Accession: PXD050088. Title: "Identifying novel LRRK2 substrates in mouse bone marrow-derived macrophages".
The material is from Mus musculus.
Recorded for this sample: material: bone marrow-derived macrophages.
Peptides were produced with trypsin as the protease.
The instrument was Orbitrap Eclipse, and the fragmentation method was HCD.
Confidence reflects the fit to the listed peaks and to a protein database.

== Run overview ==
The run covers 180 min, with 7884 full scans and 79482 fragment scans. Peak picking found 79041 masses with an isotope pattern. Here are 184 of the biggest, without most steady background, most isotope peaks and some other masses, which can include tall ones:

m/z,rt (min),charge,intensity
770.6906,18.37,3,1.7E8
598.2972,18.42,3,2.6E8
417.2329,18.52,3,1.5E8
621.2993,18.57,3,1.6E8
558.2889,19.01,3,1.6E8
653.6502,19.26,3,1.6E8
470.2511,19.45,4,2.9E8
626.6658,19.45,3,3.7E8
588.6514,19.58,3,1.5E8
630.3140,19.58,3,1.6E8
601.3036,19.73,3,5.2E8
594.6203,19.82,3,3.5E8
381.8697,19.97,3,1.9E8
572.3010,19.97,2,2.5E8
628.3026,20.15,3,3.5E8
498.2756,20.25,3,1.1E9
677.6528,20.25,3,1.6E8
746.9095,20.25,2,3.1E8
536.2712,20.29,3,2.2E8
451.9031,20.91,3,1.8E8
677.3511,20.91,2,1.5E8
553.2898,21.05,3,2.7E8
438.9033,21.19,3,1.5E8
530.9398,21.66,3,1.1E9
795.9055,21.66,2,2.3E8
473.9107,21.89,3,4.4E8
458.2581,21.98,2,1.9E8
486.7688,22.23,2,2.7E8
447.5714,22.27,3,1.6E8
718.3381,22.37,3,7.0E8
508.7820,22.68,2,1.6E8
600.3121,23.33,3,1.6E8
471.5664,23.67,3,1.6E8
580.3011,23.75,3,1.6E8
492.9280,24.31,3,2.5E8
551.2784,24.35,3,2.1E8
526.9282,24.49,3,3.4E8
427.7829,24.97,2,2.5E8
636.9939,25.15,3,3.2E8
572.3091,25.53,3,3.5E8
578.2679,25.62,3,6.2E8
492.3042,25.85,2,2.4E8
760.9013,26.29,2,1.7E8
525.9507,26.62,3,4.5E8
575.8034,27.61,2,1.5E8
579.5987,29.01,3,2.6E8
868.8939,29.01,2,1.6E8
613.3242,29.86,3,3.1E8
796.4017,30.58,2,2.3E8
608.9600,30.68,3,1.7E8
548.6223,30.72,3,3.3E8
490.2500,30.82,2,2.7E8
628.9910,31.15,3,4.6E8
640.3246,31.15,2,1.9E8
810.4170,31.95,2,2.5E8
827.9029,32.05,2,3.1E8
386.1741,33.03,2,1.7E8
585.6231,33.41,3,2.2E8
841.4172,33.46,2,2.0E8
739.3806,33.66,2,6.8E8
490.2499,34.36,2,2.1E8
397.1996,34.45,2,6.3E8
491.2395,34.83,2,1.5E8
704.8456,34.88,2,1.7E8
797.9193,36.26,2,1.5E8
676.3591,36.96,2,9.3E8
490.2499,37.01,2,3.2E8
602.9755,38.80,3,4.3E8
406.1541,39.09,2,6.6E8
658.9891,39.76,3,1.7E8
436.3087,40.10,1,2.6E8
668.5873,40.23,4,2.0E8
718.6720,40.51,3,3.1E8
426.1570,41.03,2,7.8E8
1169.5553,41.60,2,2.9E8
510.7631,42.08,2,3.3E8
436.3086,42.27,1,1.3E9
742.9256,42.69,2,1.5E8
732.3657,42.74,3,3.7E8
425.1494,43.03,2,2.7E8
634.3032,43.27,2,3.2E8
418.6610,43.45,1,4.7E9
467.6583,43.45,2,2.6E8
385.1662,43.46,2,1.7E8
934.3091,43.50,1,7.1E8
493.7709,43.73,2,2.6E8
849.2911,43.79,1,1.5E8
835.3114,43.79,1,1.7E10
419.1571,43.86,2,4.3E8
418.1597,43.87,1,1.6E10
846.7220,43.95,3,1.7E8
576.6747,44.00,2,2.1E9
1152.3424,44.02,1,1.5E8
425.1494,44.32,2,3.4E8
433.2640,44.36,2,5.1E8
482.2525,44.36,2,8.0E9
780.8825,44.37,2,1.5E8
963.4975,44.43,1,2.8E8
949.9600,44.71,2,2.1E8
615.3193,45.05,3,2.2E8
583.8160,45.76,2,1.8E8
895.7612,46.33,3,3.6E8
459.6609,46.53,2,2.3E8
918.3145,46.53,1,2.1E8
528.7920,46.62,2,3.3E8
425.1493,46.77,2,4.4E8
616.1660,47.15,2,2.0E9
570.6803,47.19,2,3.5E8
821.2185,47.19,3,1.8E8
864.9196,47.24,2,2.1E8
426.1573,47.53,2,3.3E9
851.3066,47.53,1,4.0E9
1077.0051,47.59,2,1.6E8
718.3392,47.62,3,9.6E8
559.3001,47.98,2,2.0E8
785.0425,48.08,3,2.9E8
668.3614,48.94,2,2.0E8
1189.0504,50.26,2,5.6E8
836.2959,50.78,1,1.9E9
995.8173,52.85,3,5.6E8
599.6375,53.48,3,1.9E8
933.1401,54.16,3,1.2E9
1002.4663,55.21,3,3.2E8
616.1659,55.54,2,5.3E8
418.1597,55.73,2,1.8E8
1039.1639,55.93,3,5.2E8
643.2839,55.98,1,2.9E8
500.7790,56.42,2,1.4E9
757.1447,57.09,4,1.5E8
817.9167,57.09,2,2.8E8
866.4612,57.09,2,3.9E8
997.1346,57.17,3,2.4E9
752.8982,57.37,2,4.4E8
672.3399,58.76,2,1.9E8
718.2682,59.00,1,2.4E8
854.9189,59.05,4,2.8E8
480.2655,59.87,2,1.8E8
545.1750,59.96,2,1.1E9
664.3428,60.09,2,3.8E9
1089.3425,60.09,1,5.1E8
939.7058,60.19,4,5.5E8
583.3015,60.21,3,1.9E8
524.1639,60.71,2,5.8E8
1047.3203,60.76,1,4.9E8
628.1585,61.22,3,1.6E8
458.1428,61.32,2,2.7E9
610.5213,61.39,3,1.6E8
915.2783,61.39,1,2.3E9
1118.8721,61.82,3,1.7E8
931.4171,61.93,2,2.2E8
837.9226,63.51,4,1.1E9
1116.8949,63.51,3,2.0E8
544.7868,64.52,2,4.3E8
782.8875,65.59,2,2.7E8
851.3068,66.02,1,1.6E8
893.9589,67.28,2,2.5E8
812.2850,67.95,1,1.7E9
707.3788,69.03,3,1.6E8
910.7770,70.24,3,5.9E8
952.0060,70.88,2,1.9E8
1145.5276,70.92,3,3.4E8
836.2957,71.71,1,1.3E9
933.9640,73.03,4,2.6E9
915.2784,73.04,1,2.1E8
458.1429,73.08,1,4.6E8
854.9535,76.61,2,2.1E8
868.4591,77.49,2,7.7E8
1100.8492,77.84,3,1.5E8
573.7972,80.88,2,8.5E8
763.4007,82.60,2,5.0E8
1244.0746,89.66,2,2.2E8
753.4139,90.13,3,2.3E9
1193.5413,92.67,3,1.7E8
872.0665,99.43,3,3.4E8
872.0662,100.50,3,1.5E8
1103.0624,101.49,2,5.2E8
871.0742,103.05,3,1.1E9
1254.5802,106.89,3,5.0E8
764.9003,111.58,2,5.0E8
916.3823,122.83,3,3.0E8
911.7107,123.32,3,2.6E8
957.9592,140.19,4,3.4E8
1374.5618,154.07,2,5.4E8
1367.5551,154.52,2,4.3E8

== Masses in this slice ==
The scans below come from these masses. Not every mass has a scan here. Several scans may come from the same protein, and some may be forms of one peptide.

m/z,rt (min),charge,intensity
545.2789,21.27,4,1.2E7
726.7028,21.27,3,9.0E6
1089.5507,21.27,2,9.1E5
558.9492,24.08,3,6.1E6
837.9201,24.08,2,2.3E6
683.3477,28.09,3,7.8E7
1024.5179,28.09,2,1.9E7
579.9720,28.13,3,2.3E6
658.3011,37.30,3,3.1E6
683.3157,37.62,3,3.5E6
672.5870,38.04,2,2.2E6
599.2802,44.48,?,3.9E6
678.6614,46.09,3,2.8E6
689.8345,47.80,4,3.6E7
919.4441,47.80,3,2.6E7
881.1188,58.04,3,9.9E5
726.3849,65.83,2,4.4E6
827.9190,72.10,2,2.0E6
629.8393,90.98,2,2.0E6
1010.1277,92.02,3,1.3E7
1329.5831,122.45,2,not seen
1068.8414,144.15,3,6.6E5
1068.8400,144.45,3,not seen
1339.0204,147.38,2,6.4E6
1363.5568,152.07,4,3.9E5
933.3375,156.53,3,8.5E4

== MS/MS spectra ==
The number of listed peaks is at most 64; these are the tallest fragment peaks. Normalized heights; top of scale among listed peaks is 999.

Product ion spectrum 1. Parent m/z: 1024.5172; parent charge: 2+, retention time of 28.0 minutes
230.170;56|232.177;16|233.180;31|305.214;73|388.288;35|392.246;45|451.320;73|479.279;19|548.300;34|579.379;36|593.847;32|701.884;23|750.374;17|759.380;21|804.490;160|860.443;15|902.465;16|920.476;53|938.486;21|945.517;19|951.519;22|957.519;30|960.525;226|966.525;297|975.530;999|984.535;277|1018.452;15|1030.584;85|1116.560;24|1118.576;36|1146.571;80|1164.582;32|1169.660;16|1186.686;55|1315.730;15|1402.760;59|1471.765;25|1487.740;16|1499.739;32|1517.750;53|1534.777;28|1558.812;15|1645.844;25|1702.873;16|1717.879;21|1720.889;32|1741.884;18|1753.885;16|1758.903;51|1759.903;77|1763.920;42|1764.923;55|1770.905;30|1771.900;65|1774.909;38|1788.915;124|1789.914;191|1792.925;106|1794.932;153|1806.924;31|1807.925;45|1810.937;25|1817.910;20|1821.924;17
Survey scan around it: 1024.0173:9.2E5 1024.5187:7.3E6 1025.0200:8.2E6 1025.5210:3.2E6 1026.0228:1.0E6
Call: (+304.21)-SSS(+79.97)SERPEPQQK(+304.21) (confidence 95%)
Protein: SRSF protein kinase 2 (Srpk2, O54781)
Ion assignments:
y1 +K(+304.21): 451.32
y2 +Q: 579.38
y4 +PQ: 804.49
y6 +PE: 1030.58
y7 +R: 1186.69
y7²⁺: 593.85
y8 +E: 1315.73
y9 +S: 1402.76
y9²⁺: 701.88
b1 +(+304.21)-S: 392.25
b2 +S: 479.28
b6: 1018.45
y7-NH3: 1169.66
y11-H3PO4: 1558.81
b3-H3PO4: 548.30
b6-H3PO4: 920.48
b8-H3PO4: 1146.57
b11-H3PO4: 1499.74
b11-H3PO4²⁺: 750.37
precursor-H3PO4²⁺: 975.53
whole tag: 305.21

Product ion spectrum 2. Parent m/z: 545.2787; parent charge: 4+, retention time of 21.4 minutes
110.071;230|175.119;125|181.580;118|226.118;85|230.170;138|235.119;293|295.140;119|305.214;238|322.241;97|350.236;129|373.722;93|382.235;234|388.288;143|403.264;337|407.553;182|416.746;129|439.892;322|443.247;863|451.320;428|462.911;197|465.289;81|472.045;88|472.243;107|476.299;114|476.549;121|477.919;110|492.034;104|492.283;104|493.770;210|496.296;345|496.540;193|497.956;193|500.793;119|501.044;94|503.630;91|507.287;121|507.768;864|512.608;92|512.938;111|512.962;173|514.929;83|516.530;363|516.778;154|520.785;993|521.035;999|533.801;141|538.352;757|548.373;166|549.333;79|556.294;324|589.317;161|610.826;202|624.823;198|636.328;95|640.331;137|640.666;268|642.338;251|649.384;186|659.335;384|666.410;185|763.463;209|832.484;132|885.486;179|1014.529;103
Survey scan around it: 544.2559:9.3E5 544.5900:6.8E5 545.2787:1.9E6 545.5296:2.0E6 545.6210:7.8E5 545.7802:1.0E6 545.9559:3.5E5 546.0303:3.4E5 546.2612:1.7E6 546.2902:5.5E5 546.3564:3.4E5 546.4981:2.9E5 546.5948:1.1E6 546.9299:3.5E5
Call: (+304.21)-RAHTDEPHS(+79.97)PQSK(+304.21) (confidence 99%)
Protein: Zinc phosphodiesterase ELAC protein 2 (Elac2, Q80Y81)
Ion assignments:
y1 +K(+304.21): 451.32
y2 +S: 538.35
y3 +Q: 666.41
y4 +P: 763.46
y4²⁺: 382.24
b5: 885.49
b5²⁺: 443.25
b6 +E: 1014.53
b6²⁺: 507.77
b7²⁺ +P: 556.29
b8²⁺ +H: 624.82
y3-NH3: 649.38
y4-NH3²⁺: 373.72
y5-H3PO4: 832.48
y5-H3PO4²⁺: 416.75
y7-H3PO4²⁺: 533.80
b9-H3PO4²⁺: 659.34
precursor-H3PO4⁴⁺: 520.79
int PQ: 226.12
int PH: 235.12
Imm-H: 110.07
whole tag: 305.21
precursor-H3PO4⁴⁺ M+1: 521.04

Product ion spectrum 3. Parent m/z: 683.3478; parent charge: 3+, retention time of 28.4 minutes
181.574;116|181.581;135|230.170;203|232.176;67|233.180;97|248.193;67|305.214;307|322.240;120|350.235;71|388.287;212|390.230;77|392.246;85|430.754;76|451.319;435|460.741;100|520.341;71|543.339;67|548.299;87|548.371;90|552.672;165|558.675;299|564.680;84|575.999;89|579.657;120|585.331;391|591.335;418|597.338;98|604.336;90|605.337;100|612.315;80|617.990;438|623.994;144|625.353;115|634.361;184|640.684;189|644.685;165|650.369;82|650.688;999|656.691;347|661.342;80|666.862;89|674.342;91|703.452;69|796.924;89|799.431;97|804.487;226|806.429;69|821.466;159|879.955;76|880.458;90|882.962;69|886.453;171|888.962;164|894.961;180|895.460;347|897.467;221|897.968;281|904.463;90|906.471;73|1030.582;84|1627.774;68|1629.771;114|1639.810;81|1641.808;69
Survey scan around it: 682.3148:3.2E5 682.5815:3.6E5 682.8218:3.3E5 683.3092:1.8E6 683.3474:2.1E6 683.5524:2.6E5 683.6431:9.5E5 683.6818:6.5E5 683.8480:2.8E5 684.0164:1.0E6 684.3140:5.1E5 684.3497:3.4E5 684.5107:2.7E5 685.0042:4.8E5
Call: (+304.21)-SS(+79.97)SSERPEPQQK(+304.21) (confidence 45%) / (+304.21)-SSS(+79.97)SERPEPQQK(+304.21) (confidence 30%) / (+304.21)-SSSS(+79.97)ERPEPQQK(+304.21) (confidence 10%)
Positional isomers that this scan does not fully resolve.
Protein: SRSF protein kinase 2 (Srpk2, O54781)
Ion assignments, taking the likeliest candidate:
y1 +K(+304.21): 451.32
y4 +PQQ: 804.49
y6 +PE: 1030.58
b1 +(+304.21)-S: 392.25
y7-NH3²⁺: 585.33
b3-H3PO4: 548.30
b6-H3PO4²⁺: 460.74
precursor-H3PO4³⁺: 650.69
whole tag: 305.21

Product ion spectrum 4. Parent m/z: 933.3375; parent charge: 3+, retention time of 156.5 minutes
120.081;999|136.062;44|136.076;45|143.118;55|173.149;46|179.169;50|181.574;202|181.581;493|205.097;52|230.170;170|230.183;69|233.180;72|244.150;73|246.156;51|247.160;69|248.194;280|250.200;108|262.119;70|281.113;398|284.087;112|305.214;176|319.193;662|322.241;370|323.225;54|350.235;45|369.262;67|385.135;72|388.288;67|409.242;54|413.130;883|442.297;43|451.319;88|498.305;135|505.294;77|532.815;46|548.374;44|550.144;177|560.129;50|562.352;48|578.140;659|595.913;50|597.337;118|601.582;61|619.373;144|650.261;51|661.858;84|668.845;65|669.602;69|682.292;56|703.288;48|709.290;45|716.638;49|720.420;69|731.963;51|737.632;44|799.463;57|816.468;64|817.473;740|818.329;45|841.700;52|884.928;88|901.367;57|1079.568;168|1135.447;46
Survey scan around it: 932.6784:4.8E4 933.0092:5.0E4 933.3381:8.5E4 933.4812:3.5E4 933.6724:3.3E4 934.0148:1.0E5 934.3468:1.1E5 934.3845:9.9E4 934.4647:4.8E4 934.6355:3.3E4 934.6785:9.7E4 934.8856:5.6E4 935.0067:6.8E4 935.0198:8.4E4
Call: none found

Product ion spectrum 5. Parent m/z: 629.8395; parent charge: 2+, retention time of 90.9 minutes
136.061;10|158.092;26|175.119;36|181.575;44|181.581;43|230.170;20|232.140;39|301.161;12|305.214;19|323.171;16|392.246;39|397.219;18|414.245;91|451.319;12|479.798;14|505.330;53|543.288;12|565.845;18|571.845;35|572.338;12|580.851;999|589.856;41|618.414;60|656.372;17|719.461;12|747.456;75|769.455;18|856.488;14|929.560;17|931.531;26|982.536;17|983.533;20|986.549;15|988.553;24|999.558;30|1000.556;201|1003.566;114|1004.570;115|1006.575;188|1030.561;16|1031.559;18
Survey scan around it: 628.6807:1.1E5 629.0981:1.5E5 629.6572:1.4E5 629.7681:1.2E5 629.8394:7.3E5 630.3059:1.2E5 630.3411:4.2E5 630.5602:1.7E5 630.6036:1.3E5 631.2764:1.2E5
Call: (+304.21)-SLLEIS(+79.97)GR (confidence 99%)
Protein: MTOR-associated protein MEAK7 (Meak7, Q8K0P3)
Ion assignments:
y1 +R: 175.12
y2 +G: 232.14
b1 +(+304.21)-S: 392.25
b2 +L: 505.33
b3 +L: 618.41
b4 +E: 747.46
y1-NH3: 158.09
y3-H3PO4: 301.16
y4-H3PO4: 414.25
y5-H3PO4: 543.29
y6-H3PO4: 656.37
y7-H3PO4: 769.46
b6-H3PO4: 929.56
a4: 719.46
precursor-H3PO4²⁺: 580.85
whole tag: 305.21

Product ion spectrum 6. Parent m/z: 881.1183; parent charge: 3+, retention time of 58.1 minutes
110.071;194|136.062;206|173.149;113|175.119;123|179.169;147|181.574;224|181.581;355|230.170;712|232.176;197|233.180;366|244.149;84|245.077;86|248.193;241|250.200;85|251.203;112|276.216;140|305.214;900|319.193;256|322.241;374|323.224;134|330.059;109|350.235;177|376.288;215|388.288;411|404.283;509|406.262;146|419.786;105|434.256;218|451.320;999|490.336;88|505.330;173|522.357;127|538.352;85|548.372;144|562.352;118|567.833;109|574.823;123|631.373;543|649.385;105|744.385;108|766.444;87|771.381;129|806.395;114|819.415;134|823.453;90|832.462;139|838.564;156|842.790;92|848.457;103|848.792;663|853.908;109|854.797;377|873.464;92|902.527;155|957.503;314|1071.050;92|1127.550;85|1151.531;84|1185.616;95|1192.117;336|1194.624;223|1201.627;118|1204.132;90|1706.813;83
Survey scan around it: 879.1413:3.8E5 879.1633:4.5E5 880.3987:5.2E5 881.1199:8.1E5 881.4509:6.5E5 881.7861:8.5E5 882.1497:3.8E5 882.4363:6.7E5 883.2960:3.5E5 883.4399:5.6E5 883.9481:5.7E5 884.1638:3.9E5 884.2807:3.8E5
Call: (+304.21)-VTGS(+79.97)PAEEDEEETK(+304.21)K(+304.21) (confidence 70%) / (+304.21)-VTGSPAEEDEEET(+79.97)K(+304.21)K(+304.21) (confidence 20%)
Positional isomers that this scan does not fully resolve.
Protein: Coilin (Coil, Q5SU73)
Ion assignments, taking the likeliest candidate:
y1 +K(+304.21): 451.32
b1 +(+304.21)-V: 404.28
b2 +T: 505.33
b3 +G: 562.35
b4-H3PO4: 631.37
a1: 376.29
precursor-H3PO4³⁺: 848.46
whole tag: 305.21

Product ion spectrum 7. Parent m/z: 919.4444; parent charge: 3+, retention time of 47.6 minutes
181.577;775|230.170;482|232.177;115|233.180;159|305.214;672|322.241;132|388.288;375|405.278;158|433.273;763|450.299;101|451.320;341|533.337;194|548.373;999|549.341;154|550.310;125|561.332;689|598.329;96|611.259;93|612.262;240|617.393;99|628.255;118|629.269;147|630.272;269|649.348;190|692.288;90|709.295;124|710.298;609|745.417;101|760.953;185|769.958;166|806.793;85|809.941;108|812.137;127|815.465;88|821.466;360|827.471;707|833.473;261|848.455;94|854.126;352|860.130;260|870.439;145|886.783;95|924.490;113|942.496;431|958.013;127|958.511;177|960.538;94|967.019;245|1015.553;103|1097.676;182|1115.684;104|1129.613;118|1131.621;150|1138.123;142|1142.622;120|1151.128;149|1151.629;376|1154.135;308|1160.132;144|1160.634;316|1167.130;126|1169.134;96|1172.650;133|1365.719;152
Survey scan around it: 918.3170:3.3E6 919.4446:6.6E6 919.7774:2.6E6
Call: (+304.21)-QQPSQS(+79.97)PRTS(+79.97)PNRLS(+79.97)PK(+304.21) (confidence 85%) / (+304.21)-QQPSQS(+79.97)PRT(+79.97)SPNRLS(+79.97)PK(+304.21) (confidence 10%)
Positional isomers that this scan does not fully resolve.
Protein: Zinc phosphodiesterase ELAC protein 2 (Elac2, Q80Y81)
Ion assignments, taking the likeliest candidate:
y1 +K(+304.21): 451.32
y2 +P: 548.37
y7²⁺: 598.33
b1 +(+304.21)-Q: 433.27
b2 +Q: 561.33
b4 +PS: 745.42
y3-H3PO4: 617.39
y7-H3PO4: 1097.68
y7-H3PO4²⁺: 549.34
y9-H3PO4: 1365.72
y11-H3PO4²⁺: 809.94
b6-H3PO4: 942.50
a1: 405.28
a2: 533.34
precursor-H3PO4³⁺: 886.78
whole tag: 305.21

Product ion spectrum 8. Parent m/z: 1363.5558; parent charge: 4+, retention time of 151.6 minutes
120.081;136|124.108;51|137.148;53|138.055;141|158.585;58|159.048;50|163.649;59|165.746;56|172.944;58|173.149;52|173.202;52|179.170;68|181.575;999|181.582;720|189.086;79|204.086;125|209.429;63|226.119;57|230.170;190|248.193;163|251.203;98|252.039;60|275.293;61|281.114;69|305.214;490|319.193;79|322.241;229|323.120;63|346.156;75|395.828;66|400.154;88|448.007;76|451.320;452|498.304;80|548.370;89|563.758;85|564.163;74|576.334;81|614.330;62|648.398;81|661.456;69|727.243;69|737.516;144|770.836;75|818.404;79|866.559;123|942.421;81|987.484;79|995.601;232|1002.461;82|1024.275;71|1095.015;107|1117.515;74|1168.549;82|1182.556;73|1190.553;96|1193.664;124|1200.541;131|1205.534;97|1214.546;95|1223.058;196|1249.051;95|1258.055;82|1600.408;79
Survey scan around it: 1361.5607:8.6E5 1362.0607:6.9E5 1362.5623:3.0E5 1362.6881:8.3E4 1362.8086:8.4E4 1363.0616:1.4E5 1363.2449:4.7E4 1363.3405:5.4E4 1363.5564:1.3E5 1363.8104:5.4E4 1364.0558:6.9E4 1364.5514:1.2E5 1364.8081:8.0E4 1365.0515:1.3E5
Call: no peptide assigned

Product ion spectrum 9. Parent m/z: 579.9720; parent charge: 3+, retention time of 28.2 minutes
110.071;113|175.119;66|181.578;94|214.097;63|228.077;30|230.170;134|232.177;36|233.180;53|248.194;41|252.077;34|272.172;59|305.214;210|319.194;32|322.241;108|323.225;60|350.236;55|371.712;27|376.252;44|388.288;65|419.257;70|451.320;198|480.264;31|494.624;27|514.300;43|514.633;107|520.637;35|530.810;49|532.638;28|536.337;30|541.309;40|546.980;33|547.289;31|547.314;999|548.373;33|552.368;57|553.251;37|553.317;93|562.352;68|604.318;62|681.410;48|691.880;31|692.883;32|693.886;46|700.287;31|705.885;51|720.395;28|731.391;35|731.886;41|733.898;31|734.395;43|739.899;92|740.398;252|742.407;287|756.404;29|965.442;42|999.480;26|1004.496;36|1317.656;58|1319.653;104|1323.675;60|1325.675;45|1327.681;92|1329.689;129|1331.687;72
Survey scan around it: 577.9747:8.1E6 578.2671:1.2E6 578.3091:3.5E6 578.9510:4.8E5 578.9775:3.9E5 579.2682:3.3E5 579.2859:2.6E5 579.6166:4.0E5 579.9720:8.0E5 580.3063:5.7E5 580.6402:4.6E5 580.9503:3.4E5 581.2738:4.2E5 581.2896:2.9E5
Call: (+304.21)-AGSRT(+79.97)AEETK(+304.21) (confidence 45%) / (+304.21)-AGS(+79.97)RTAEETK(+304.21) (confidence 45%)
Positional isomers that this scan does not fully resolve.
Protein: A-kinase anchor protein 5 (Akap5, D3YVF0)
Ion assignments, taking the likeliest candidate:
y1 +K(+304.21): 451.32
y2 +T: 552.37
y3 +E: 681.41
b1 +(+304.21)-A: 376.25
b7-H3PO4²⁺: 480.26
precursor-H3PO4³⁺: 547.31
whole tag: 305.21

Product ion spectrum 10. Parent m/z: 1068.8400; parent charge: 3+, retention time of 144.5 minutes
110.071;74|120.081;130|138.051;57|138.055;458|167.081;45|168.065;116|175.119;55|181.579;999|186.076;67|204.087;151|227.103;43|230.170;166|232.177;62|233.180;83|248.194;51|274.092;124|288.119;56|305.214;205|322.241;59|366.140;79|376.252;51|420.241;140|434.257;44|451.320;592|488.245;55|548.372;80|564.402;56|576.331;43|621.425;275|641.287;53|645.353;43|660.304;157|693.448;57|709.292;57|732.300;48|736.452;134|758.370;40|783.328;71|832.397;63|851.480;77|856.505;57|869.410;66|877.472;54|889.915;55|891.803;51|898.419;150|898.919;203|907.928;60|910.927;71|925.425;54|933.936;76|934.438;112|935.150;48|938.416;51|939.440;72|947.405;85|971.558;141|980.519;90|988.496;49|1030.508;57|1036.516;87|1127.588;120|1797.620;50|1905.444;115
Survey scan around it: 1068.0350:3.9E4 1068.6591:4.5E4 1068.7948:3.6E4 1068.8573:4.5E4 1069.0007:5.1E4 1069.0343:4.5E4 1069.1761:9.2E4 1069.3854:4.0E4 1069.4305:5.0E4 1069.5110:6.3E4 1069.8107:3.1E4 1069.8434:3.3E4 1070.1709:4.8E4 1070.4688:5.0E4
Call: (+304.21)-DSVRDS(+79.97)EEDFLTDAIFEDDGIK(+304.21) (confidence 95%)
Protein: Caspase-1 (Casp1, P29452)
Ion assignments:
y1 +K(+304.21): 451.32
y2 +I: 564.40
y3 +G: 621.43
y4 +D: 736.45
y5 +D: 851.48
y6 +E: 980.52
y7 +F: 1127.59
b1 +(+304.21)-D: 420.24
b5: 877.47
b9²⁺: 709.29
b13²⁺: 947.41
b9-H3PO4²⁺: 660.30
b13-H3PO4²⁺: 898.42
b14-H3PO4²⁺: 933.94
int TDA: 288.12
Imm-F: 120.08
whole tag: 305.21
b13-H3PO4²⁺ M+1: 898.92
b14-H3PO4²⁺ M+1: 934.44

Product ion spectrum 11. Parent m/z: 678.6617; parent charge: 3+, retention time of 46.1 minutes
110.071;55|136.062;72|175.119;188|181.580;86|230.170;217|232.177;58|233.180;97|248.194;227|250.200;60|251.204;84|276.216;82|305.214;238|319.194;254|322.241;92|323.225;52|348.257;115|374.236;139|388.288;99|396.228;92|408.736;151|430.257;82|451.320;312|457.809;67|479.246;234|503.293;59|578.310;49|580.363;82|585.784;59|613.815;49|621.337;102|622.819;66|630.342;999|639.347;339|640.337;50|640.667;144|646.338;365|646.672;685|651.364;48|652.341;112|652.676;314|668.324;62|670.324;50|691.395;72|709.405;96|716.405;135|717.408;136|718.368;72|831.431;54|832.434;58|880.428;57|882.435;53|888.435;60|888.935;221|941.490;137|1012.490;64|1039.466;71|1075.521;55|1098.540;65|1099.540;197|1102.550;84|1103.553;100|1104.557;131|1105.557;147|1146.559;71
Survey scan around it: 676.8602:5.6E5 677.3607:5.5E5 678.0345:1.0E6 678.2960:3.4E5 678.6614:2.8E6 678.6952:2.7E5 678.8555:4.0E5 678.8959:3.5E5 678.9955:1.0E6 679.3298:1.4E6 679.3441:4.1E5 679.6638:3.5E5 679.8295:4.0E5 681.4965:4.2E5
Call: (+304.21)-RFNS(+79.97)ANEDNVTQVR (confidence 90%)
Protein: Catalase (Cat, P24270)
Ion assignments:
y1 +R: 175.12
y4 +TQV: 503.29
y6 +NV: 716.41
y7 +D: 831.43
b4-H3PO4²⁺: 396.23
b7-H3PO4: 1105.56
whole tag: 305.21

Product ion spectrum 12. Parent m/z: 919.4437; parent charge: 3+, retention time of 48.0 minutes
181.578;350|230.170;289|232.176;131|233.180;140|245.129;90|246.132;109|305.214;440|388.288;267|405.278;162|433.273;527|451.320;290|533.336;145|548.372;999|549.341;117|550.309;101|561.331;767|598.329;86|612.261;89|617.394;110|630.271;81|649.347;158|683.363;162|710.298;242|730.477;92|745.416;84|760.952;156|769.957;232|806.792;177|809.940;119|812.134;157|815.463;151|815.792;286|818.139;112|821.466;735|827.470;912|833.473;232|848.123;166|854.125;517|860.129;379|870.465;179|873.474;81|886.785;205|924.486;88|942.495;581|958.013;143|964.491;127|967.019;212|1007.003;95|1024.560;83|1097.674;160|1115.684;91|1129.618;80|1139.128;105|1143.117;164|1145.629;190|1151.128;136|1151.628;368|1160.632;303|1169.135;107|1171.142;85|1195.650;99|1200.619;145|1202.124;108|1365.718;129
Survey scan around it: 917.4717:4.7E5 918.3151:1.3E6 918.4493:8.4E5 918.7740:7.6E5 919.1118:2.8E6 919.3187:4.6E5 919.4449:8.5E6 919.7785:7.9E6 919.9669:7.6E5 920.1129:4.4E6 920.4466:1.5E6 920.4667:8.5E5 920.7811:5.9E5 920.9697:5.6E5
Same precursor as scan 7 and at about the same time. The peaks in common include scan 7's b1, b2, b4, y1, y2 and y7²⁺.
Call: (+304.21)-QQPSQS(+79.97)PRTS(+79.97)PNRLS(+79.97)PK(+304.21) (confidence 95%)
Protein: Zinc phosphodiesterase ELAC protein 2 (Elac2, Q80Y81)
Ion assignments:
y1 +K(+304.21): 451.32
y2 +P: 548.37
y7: 1195.65
y7²⁺: 598.33
b1 +(+304.21)-Q: 433.27
b2 +Q: 561.33
b4 +PS: 745.42
b5 +Q: 873.47
y3-H3PO4: 617.39
y4-H3PO4: 730.48
y7-H3PO4: 1097.67
y7-H3PO4²⁺: 549.34
y9-H3PO4: 1365.72
y9-H3PO4²⁺: 683.36
y11-H3PO4²⁺: 809.94
b6-H3PO4: 942.50
a1: 405.28
a2: 533.34
precursor-H3PO4³⁺: 886.79
whole tag: 305.21

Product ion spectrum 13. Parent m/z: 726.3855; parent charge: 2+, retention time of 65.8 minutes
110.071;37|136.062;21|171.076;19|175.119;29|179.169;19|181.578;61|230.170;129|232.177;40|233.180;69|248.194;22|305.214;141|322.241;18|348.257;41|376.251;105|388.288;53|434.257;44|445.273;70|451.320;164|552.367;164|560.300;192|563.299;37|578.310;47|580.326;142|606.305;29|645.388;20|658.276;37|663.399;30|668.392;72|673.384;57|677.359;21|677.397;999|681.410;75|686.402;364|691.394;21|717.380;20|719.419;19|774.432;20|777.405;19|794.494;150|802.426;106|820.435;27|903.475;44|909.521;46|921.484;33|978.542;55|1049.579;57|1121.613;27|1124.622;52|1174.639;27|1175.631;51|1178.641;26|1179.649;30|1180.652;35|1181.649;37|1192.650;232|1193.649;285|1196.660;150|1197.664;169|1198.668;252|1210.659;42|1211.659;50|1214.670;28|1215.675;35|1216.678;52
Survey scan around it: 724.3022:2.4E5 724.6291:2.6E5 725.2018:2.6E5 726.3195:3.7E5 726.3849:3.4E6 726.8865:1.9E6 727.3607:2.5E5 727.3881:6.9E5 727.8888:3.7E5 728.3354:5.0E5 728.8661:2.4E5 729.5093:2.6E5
Call: (+304.21)-AS(+79.97)DLETK(+304.21) (confidence 99%)
Protein: Coilin (Coil, Q5SU73)
Ion assignments:
y1 +K(+304.21): 451.32
y2 +T: 552.37
y3 +E: 681.41
y4 +L: 794.49
y5 +D: 909.52
b1 +(+304.21)-A: 376.25
b3 +S(+79.97)D: 658.28
y3-H2O: 663.40
y6-H3PO4: 978.54
b2-H3PO4: 445.27
b3-H3PO4: 560.30
b4-H3PO4: 673.38
b5-H3PO4: 802.43
b6-H3PO4: 903.48
a1: 348.26
precursor-H3PO4²⁺: 677.40
precursor-H2O²⁺: 717.38
whole tag: 305.21

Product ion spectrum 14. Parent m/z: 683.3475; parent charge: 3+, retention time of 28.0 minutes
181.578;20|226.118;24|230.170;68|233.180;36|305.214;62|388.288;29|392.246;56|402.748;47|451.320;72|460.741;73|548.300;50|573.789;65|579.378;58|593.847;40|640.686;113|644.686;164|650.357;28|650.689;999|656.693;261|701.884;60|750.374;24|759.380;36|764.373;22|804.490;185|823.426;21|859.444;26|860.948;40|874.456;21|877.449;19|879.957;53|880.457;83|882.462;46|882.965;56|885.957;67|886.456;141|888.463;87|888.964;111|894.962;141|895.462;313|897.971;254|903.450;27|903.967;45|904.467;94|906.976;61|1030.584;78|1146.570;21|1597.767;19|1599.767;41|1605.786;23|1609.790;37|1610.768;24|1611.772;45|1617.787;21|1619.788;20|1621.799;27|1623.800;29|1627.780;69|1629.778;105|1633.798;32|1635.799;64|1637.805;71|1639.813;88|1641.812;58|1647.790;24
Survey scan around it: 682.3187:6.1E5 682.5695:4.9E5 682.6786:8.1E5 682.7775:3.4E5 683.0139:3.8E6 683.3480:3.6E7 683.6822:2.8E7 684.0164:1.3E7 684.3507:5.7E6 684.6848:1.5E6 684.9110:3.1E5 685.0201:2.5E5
Same neutral mass as scan 1, at another charge and at about the same time. Shared peaks include that scan's b1, y1, y2, y4, y6, y7²⁺ and y9²⁺.
Call: (+304.21)-SSS(+79.97)SERPEPQQK(+304.21) (confidence 60%) / (+304.21)-SS(+79.97)SSERPEPQQK(+304.21) (confidence 35%)
Positional isomers that this scan does not fully resolve.
Protein: SRSF protein kinase 2 (Srpk2, O54781)
Ion assignments, taking the likeliest candidate:
y1 +K(+304.21): 451.32
y2 +Q: 579.38
y4 +PQ: 804.49
y4²⁺: 402.75
y6 +PE: 1030.58
y7²⁺ +R: 593.85
y9²⁺ +SE: 701.88
b1 +(+304.21)-S: 392.25
b3-H3PO4: 548.30
b5-H3PO4: 764.37
b6-H3PO4²⁺: 460.74
b8-H3PO4: 1146.57
b8-H3PO4²⁺: 573.79
b11-H3PO4²⁺: 750.37
precursor-H3PO4³⁺: 650.69
whole tag: 305.21

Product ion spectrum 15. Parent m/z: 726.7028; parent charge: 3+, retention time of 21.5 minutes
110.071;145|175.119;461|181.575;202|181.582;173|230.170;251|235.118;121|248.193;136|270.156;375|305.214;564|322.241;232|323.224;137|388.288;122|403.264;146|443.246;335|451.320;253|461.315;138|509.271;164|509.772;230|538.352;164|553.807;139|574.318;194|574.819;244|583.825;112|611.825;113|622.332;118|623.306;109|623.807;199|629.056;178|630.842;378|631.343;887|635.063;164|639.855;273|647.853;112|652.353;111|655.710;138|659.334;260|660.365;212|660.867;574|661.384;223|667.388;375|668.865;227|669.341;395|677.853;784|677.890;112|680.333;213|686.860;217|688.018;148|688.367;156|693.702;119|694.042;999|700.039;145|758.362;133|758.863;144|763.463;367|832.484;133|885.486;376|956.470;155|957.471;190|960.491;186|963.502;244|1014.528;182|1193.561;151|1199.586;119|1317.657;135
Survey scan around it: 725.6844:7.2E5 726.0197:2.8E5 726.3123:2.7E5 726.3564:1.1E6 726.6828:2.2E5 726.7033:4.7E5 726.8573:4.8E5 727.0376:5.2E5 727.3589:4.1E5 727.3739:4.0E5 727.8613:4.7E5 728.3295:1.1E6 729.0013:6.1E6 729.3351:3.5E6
The same neutral mass as scan 2, in a different charge state and at about the same time. Shared peaks include scan 2's b5, b5²⁺, b6, y1, y2 and y4.
Call: (+304.21)-RAHTDEPHS(+79.97)PQSK(+304.21) (confidence 99%)
Protein: Zinc phosphodiesterase ELAC protein 2 (Elac2, Q80Y81)
Ion assignments:
y1 +K(+304.21): 451.32
y2 +S: 538.35
y4 +PQ: 763.46
b1 +(+304.21)-R: 461.32
b5: 885.49
b5²⁺: 443.25
b6 +E: 1014.53
y5-H3PO4: 832.48
b9-H3PO4: 1317.66
b9-H3PO4²⁺: 659.33
precursor-H3PO4³⁺: 694.04
Imm-H: 110.07
whole tag: 305.21

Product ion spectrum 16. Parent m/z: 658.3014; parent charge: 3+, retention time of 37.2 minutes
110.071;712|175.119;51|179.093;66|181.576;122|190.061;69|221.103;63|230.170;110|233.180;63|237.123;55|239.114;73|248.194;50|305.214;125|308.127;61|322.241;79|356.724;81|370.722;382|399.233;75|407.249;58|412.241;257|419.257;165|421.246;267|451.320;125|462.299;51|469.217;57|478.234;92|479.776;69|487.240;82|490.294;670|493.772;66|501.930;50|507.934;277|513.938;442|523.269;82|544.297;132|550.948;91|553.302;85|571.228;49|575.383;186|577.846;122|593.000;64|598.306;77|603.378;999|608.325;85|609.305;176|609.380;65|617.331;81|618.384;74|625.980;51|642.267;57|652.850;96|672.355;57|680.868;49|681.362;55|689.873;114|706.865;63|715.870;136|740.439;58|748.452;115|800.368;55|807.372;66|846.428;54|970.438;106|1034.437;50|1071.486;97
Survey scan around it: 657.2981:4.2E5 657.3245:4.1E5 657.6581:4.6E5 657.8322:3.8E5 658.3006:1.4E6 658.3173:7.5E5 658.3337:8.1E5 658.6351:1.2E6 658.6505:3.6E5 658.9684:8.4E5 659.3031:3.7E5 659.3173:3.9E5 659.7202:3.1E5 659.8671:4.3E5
Call: (+304.21)-NAIHTYTQAGS(+79.97)HM(+15.99)AA (confidence 90%)
Protein: Catalase (Cat, P24270)
Ion assignments:
y3 +M(+15.99)AA: 308.13
b1 +(+304.21)-N: 419.26
b2 +A: 490.29
b3 +I: 603.38
b4 +H: 740.44
b4²⁺: 370.72
b5²⁺ +T: 421.25
b7²⁺ +YT: 553.30
b8²⁺ +Q: 617.33
b9²⁺ +A: 652.85
b10²⁺ +G: 681.36
y6-H3PO4: 571.23
y7-H3PO4: 642.27
y10-H3PO4: 1034.44
b5-H2O²⁺: 412.24
b6-H2O²⁺: 493.77
b7-H2O²⁺: 544.30
b8-H2O²⁺: 608.33
b10-H2O²⁺: 672.36
b11-H3PO4²⁺: 715.87
a2: 462.30
a3: 575.38
int HT-H2O: 221.10
int HT: 239.11
Imm-H: 110.07
whole tag: 305.21

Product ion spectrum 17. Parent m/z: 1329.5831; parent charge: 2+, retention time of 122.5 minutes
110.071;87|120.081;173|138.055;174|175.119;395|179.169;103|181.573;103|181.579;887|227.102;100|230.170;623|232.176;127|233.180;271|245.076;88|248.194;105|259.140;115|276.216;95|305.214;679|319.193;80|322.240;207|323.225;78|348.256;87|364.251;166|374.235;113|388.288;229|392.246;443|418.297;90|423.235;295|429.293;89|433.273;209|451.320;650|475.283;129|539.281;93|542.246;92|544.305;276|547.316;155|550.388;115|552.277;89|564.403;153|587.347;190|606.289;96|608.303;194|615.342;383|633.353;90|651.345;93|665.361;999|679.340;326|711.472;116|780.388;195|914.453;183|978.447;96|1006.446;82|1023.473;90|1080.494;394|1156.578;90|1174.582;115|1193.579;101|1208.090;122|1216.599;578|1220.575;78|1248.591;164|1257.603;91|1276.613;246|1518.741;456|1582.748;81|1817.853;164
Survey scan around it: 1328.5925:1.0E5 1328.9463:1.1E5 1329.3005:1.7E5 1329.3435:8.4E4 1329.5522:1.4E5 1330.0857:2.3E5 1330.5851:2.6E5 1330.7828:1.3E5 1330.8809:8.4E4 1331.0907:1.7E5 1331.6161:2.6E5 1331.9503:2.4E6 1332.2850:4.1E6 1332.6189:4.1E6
Call: (+304.21)-SM(+15.99)S(+79.97)APSDLEM(+15.99)IGNEDLEFTR (confidence 80%) / (+304.21)-SM(+15.99)SAPS(+79.97)DLEM(+15.99)IGNEDLEFTR (confidence 15%)
Positional isomers that this scan does not fully resolve.
Protein: HECT domain E3 ubiquitin protein ligase 4 (Hectd4, E9Q2E4)
Ion assignments, taking the likeliest candidate:
y1 +R: 175.12
y3 +FT: 423.24
y4 +E: 552.28
y5 +L: 665.36
y6 +D: 780.39
y8 +NE: 1023.47
y9 +G: 1080.49
y10 +I: 1193.58
y13 +LEM(+15.99): 1582.75
b1 +(+304.21)-S: 392.25
b2 +M(+15.99): 539.28
y2-NH3: 259.14
y8-NH3: 1006.45
y11-CH4SO: 1276.61
y13-CH4SO: 1518.74
y16-CH4SO: 1817.85
b2-CH4SO: 475.28
b3-H3PO4: 608.30
b4-H3PO4: 679.34
b7-H3PO4: 978.45
b9-H3PO4: 1220.58
a1: 364.25
int PSDLE: 542.25
Imm-F: 120.08
whole tag: 305.21

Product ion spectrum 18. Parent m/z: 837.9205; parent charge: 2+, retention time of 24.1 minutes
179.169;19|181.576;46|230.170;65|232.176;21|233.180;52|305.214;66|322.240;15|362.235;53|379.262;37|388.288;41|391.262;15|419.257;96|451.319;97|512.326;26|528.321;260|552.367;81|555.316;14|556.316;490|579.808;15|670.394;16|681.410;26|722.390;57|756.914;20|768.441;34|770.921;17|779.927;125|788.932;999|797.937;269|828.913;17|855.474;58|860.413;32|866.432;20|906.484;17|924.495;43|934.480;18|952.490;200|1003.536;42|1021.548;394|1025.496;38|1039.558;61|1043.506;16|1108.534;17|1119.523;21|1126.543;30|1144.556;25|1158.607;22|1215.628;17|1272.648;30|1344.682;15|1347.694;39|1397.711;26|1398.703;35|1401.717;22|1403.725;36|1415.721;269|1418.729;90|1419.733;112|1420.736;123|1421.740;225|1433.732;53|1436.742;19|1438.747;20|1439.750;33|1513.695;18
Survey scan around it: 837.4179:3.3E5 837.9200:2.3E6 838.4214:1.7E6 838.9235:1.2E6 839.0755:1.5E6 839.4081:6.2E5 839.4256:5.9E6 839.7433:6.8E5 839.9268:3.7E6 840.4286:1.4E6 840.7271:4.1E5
Call: (+304.21)-GGHPS(+79.97)SSETK(+304.21) (confidence 98%)
Protein: Caspase-1 (Casp1, P29452)
Ion assignments:
y1 +K(+304.21): 451.32
y2 +T: 552.37
y3 +E: 681.41
y4 +S: 768.44
y5 +S: 855.47
y7 +PS(+79.97): 1119.52
b1 +(+304.21)-G: 362.24
b2 +G: 419.26
b3 +H: 556.32
y6-H3PO4: 924.50
y7-H3PO4: 1021.55
y8-H3PO4: 1158.61
y8-H3PO4²⁺: 579.81
y9-H3PO4: 1215.63
b5-H3PO4: 722.39
b8-H3PO4: 1025.50
b9-H3PO4: 1126.54
a2: 391.26
a3: 528.32
precursor-H3PO4²⁺: 788.93
precursor-H2O²⁺: 828.91
whole tag: 305.21

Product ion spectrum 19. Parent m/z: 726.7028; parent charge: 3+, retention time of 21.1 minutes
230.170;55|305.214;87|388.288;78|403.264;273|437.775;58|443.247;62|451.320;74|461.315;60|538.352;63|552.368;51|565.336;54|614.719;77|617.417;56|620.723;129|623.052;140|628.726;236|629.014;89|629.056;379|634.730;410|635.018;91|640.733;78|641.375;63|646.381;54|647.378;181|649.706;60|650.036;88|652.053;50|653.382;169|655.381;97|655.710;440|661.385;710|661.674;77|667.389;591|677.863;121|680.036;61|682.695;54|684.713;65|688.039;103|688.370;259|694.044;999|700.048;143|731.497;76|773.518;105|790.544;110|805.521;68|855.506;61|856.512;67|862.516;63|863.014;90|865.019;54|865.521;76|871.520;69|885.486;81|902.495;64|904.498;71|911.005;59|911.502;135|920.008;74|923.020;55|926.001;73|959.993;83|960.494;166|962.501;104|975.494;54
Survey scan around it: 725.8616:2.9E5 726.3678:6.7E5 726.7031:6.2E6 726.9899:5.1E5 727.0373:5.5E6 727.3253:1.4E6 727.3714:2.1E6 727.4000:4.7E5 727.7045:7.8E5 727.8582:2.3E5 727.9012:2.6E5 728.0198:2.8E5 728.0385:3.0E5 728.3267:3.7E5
Same precursor as scan 15 and at about the same time. Shared peaks include scan 15's b1, b5, b5²⁺, y1 and y2.
Call: (+304.21)-RAHTDEPHS(+79.97)PQSK(+304.21) (confidence 90%)
Protein: Zinc phosphodiesterase ELAC protein 2 (Elac2, Q80Y81)
Ion assignments:
y1 +K(+304.21): 451.32
y2 +S: 538.35
b1 +(+304.21)-R: 461.32
b5: 885.49
b5²⁺: 443.25
precursor-H3PO4³⁺: 694.04
whole tag: 305.21

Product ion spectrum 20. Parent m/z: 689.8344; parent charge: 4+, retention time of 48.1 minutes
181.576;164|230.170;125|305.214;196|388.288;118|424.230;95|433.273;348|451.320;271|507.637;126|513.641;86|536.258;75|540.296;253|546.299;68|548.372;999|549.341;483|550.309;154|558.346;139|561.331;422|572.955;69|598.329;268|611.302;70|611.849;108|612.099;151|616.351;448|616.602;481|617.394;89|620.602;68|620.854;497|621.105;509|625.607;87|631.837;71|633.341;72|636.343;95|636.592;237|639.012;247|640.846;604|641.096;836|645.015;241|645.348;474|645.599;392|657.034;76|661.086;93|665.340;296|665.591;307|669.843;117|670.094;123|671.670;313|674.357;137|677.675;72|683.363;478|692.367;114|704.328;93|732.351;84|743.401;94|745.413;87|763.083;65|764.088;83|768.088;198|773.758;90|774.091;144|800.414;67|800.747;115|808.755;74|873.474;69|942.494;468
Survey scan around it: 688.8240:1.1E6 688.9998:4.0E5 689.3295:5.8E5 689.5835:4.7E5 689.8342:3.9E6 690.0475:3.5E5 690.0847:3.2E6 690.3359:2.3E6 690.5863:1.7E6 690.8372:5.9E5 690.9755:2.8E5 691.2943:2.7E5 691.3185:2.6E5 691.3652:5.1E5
The same neutral mass as scan 12, in a different charge state and at about the same time. Recurring here: scan 12's b1, b2, b4, b5, y1, y2 and y7²⁺.
Call: (+304.21)-QQPSQS(+79.97)PRTS(+79.97)PNRLS(+79.97)PK(+304.21) (confidence 90%)
Protein: Zinc phosphodiesterase ELAC protein 2 (Elac2, Q80Y81)
Ion assignments:
y1 +K(+304.21): 451.32
y2 +P: 548.37
y7²⁺: 598.33
y9²⁺ +TS(+79.97): 732.35
y11³⁺ +PR: 572.96
b1 +(+304.21)-Q: 433.27
b2 +Q: 561.33
b4 +PS: 745.41
b5 +Q: 873.47
y3-H3PO4: 617.39
y7-H3PO4²⁺: 549.34
y9-H3PO4²⁺: 683.36
b6-H3PO4: 942.49
precursor-H3PO4⁴⁺: 665.34
whole tag: 305.21
precursor-H3PO4⁴⁺ M+1: 665.59

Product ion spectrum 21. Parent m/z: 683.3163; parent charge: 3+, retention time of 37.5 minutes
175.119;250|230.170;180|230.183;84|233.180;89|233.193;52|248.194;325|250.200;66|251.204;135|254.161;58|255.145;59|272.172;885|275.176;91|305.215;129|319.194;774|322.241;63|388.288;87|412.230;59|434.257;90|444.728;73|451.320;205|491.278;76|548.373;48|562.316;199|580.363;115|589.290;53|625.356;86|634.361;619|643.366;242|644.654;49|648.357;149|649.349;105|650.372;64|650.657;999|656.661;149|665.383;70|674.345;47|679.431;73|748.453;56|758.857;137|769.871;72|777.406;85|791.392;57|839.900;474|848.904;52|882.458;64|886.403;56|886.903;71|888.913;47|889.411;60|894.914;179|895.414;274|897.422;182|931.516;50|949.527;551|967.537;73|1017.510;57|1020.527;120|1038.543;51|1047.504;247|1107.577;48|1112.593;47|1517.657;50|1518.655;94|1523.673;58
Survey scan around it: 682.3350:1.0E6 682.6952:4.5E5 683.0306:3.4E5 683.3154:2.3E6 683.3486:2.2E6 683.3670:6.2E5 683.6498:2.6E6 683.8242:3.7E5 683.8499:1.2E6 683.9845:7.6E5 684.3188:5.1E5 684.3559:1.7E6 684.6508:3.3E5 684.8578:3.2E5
Call: (+304.21)-EGASQNC(+57.02)SFPRAS(+79.97)PR (confidence 99%)
Protein: Coilin (Coil, Q5SU73)
Ion assignments:
y1 +R: 175.12
y2 +P: 272.17
b1 +(+304.21)-E: 434.26
b2 +G: 491.28
b3 +A: 562.32
b4 +S: 649.35
b5 +Q: 777.41
b11²⁺: 769.87
y2-H2O: 254.16
y2-NH3: 255.15
y4-H3PO4: 412.23
y6-H3PO4: 665.38
y14-H3PO4²⁺: 758.86
b13-H3PO4²⁺: 839.90
precursor-H3PO4³⁺: 650.66
whole tag: 305.22

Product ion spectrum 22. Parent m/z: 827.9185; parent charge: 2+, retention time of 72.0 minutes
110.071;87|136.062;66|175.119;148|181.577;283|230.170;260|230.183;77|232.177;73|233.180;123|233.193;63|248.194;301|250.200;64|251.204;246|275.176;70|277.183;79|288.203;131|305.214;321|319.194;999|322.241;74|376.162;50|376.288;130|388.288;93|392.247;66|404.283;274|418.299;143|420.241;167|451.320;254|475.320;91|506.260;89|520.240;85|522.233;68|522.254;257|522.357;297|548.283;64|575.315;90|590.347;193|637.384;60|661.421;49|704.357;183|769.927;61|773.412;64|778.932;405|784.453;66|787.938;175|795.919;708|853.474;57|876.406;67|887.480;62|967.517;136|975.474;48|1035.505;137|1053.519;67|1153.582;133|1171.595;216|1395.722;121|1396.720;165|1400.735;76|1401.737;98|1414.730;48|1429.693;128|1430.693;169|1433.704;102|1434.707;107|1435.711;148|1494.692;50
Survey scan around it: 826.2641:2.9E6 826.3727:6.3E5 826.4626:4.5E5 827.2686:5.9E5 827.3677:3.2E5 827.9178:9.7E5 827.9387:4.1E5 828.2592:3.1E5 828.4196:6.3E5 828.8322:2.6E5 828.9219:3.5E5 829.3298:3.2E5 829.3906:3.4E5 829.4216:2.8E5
Call: (+304.21)-DLM(+15.99)VGDEASELR (confidence 85%)
Protein: Actin-related protein 2 (Actr2, P61161)
Ion assignments:
y1 +R: 175.12
y2 +L: 288.20
y5 +ASE: 575.32
y6 +E: 704.36
y8 +GD: 876.41
y9 +V: 975.47
b1 +(+304.21)-D: 420.24
y11-CH4SO: 1171.60
b6-CH4SO: 887.48
a1: 392.25
precursor-CH4SO²⁺: 795.92
whole tag: 305.21

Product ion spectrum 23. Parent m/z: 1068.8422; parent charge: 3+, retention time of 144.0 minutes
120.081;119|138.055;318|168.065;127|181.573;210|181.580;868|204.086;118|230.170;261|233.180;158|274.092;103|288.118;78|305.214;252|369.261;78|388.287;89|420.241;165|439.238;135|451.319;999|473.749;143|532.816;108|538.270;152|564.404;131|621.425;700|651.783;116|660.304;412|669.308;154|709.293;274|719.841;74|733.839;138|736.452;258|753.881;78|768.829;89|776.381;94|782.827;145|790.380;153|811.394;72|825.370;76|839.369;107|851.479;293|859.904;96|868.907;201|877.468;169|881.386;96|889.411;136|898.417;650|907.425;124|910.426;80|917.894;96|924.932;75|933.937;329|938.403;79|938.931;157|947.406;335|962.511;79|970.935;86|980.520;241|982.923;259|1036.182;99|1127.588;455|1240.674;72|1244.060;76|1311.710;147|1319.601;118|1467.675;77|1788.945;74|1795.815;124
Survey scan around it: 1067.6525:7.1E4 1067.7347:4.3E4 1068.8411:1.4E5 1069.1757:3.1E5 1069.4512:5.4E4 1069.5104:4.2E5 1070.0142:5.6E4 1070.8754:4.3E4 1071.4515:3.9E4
The same precursor as scan 10 and at about the same time. Shared peaks include scan 10's b13²⁺, y1, y2, y3, y4, y5, y6 and y7.
Call: (+304.21)-DSVRDS(+79.97)EEDFLTDAIFEDDGIK(+304.21) (confidence 99%)
Protein: Caspase-1 (Casp1, P29452)
Ion assignments:
y1 +K(+304.21): 451.32
y2 +I: 564.40
y3 +G: 621.43
y4 +D: 736.45
y5 +D: 851.48
y6 +E: 980.52
y7 +F: 1127.59
y8 +I: 1240.67
y9 +A: 1311.71
b1 +(+304.21)-D: 420.24
b5: 877.47
b5²⁺: 439.24
b8²⁺ +S(+79.97)EE: 651.78
b9²⁺ +D: 709.29
b10²⁺ +F: 782.83
b11²⁺ +L: 839.37
b13²⁺ +TD: 947.41
b14²⁺ +A: 982.92
y6-H2O: 962.51
b6-H3PO4²⁺: 473.75
b7-H3PO4²⁺: 538.27
b9-H3PO4: 1319.60
b9-H3PO4²⁺: 660.30
b10-H3PO4²⁺: 733.84
b11-H3PO4²⁺: 790.38
b12-NH3²⁺: 881.39
b13-H3PO4: 1795.82
b13-H3PO4²⁺: 898.42
b13-H2O²⁺: 938.40
b14-H3PO4²⁺: 933.94
precursor-H3PO4³⁺: 1036.18
int TDA: 288.12
Imm-F: 120.08
whole tag: 305.21

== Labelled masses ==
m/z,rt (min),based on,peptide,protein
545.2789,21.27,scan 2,(+304.21)-RAHTDEPHS(+79.97)PQSK(+304.21),Elac2
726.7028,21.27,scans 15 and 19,(+304.21)-RAHTDEPHS(+79.97)PQSK(+304.21),Elac2
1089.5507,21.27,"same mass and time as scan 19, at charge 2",(+304.21)-RAHTDEPHS(+79.97)PQSK(+304.21),Elac2
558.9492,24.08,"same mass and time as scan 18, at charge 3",(+304.21)-GGHPS(+79.97)SSETK(+304.21),Casp1
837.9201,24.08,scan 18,(+304.21)-GGHPS(+79.97)SSETK(+304.21),Casp1
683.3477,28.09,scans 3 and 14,(+304.21)-SSS(+79.97)SERPEPQQK(+304.21) (site uncertain),Srpk2
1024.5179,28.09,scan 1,(+304.21)-SSS(+79.97)SERPEPQQK(+304.21),Srpk2
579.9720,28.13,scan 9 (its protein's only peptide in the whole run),(+304.21)-AGSRT(+79.97)AEETK(+304.21) (site uncertain),Akap5 (rests on one peptide)
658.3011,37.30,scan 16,(+304.21)-NAIHTYTQAGS(+79.97)HM(+15.99)AA,Cat
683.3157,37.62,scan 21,(+304.21)-EGASQNC(+57.02)SFPRAS(+79.97)PR,Coil
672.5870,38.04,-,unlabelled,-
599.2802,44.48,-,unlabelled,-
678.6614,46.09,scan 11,(+304.21)-RFNS(+79.97)ANEDNVTQVR,Cat
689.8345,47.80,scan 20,(+304.21)-QQPSQS(+79.97)PRTS(+79.97)PNRLS(+79.97)PK(+304.21),Elac2
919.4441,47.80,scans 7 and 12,(+304.21)-QQPSQS(+79.97)PRTS(+79.97)PNRLS(+79.97)PK(+304.21),Elac2
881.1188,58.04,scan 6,(+304.21)-VTGS(+79.97)PAEEDEEETK(+304.21)K(+304.21) (site uncertain),Coil
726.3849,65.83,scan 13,(+304.21)-AS(+79.97)DLETK(+304.21),Coil
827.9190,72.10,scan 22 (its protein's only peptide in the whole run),(+304.21)-DLM(+15.99)VGDEASELR,Actr2 (rests on one peptide)
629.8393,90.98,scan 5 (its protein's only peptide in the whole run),(+304.21)-SLLEIS(+79.97)GR,Meak7 (rests on one peptide)
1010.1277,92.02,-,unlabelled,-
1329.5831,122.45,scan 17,(+304.21)-SM(+15.99)S(+79.97)APSDLEM(+15.99)IGNEDLEFTR (site uncertain),Hectd4
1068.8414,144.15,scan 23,(+304.21)-DSVRDS(+79.97)EEDFLTDAIFEDDGIK(+304.21),Casp1
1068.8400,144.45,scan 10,(+304.21)-DSVRDS(+79.97)EEDFLTDAIFEDDGIK(+304.21),Casp1
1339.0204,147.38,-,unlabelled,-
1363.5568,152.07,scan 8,unlabelled,-
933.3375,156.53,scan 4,unlabelled,-

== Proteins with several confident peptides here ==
- Scans 2, 7, 12, 15, 19 and 20: 2 peptides of Zinc phosphodiesterase ELAC protein 2 (Elac2, Q80Y81). These scans cover residues 186-202 and 807-819 of its 831 residues.
- Scans 6, 13 and 21: 3 peptides of Coilin (Coil, Q5SU73). These scans cover residues 145-151, 168-182 and 210-224 of its 570 residues.
- Scans 10, 18 and 23: 2 peptides of Caspase-1 (Casp1, P29452). These scans cover residues 106-115 and 296-317 of its 402 residues.
- Scans 11 and 16: 2 peptides of Catalase (Cat, P24270). These scans cover residues 431-444 and 507-521 of its 527 residues.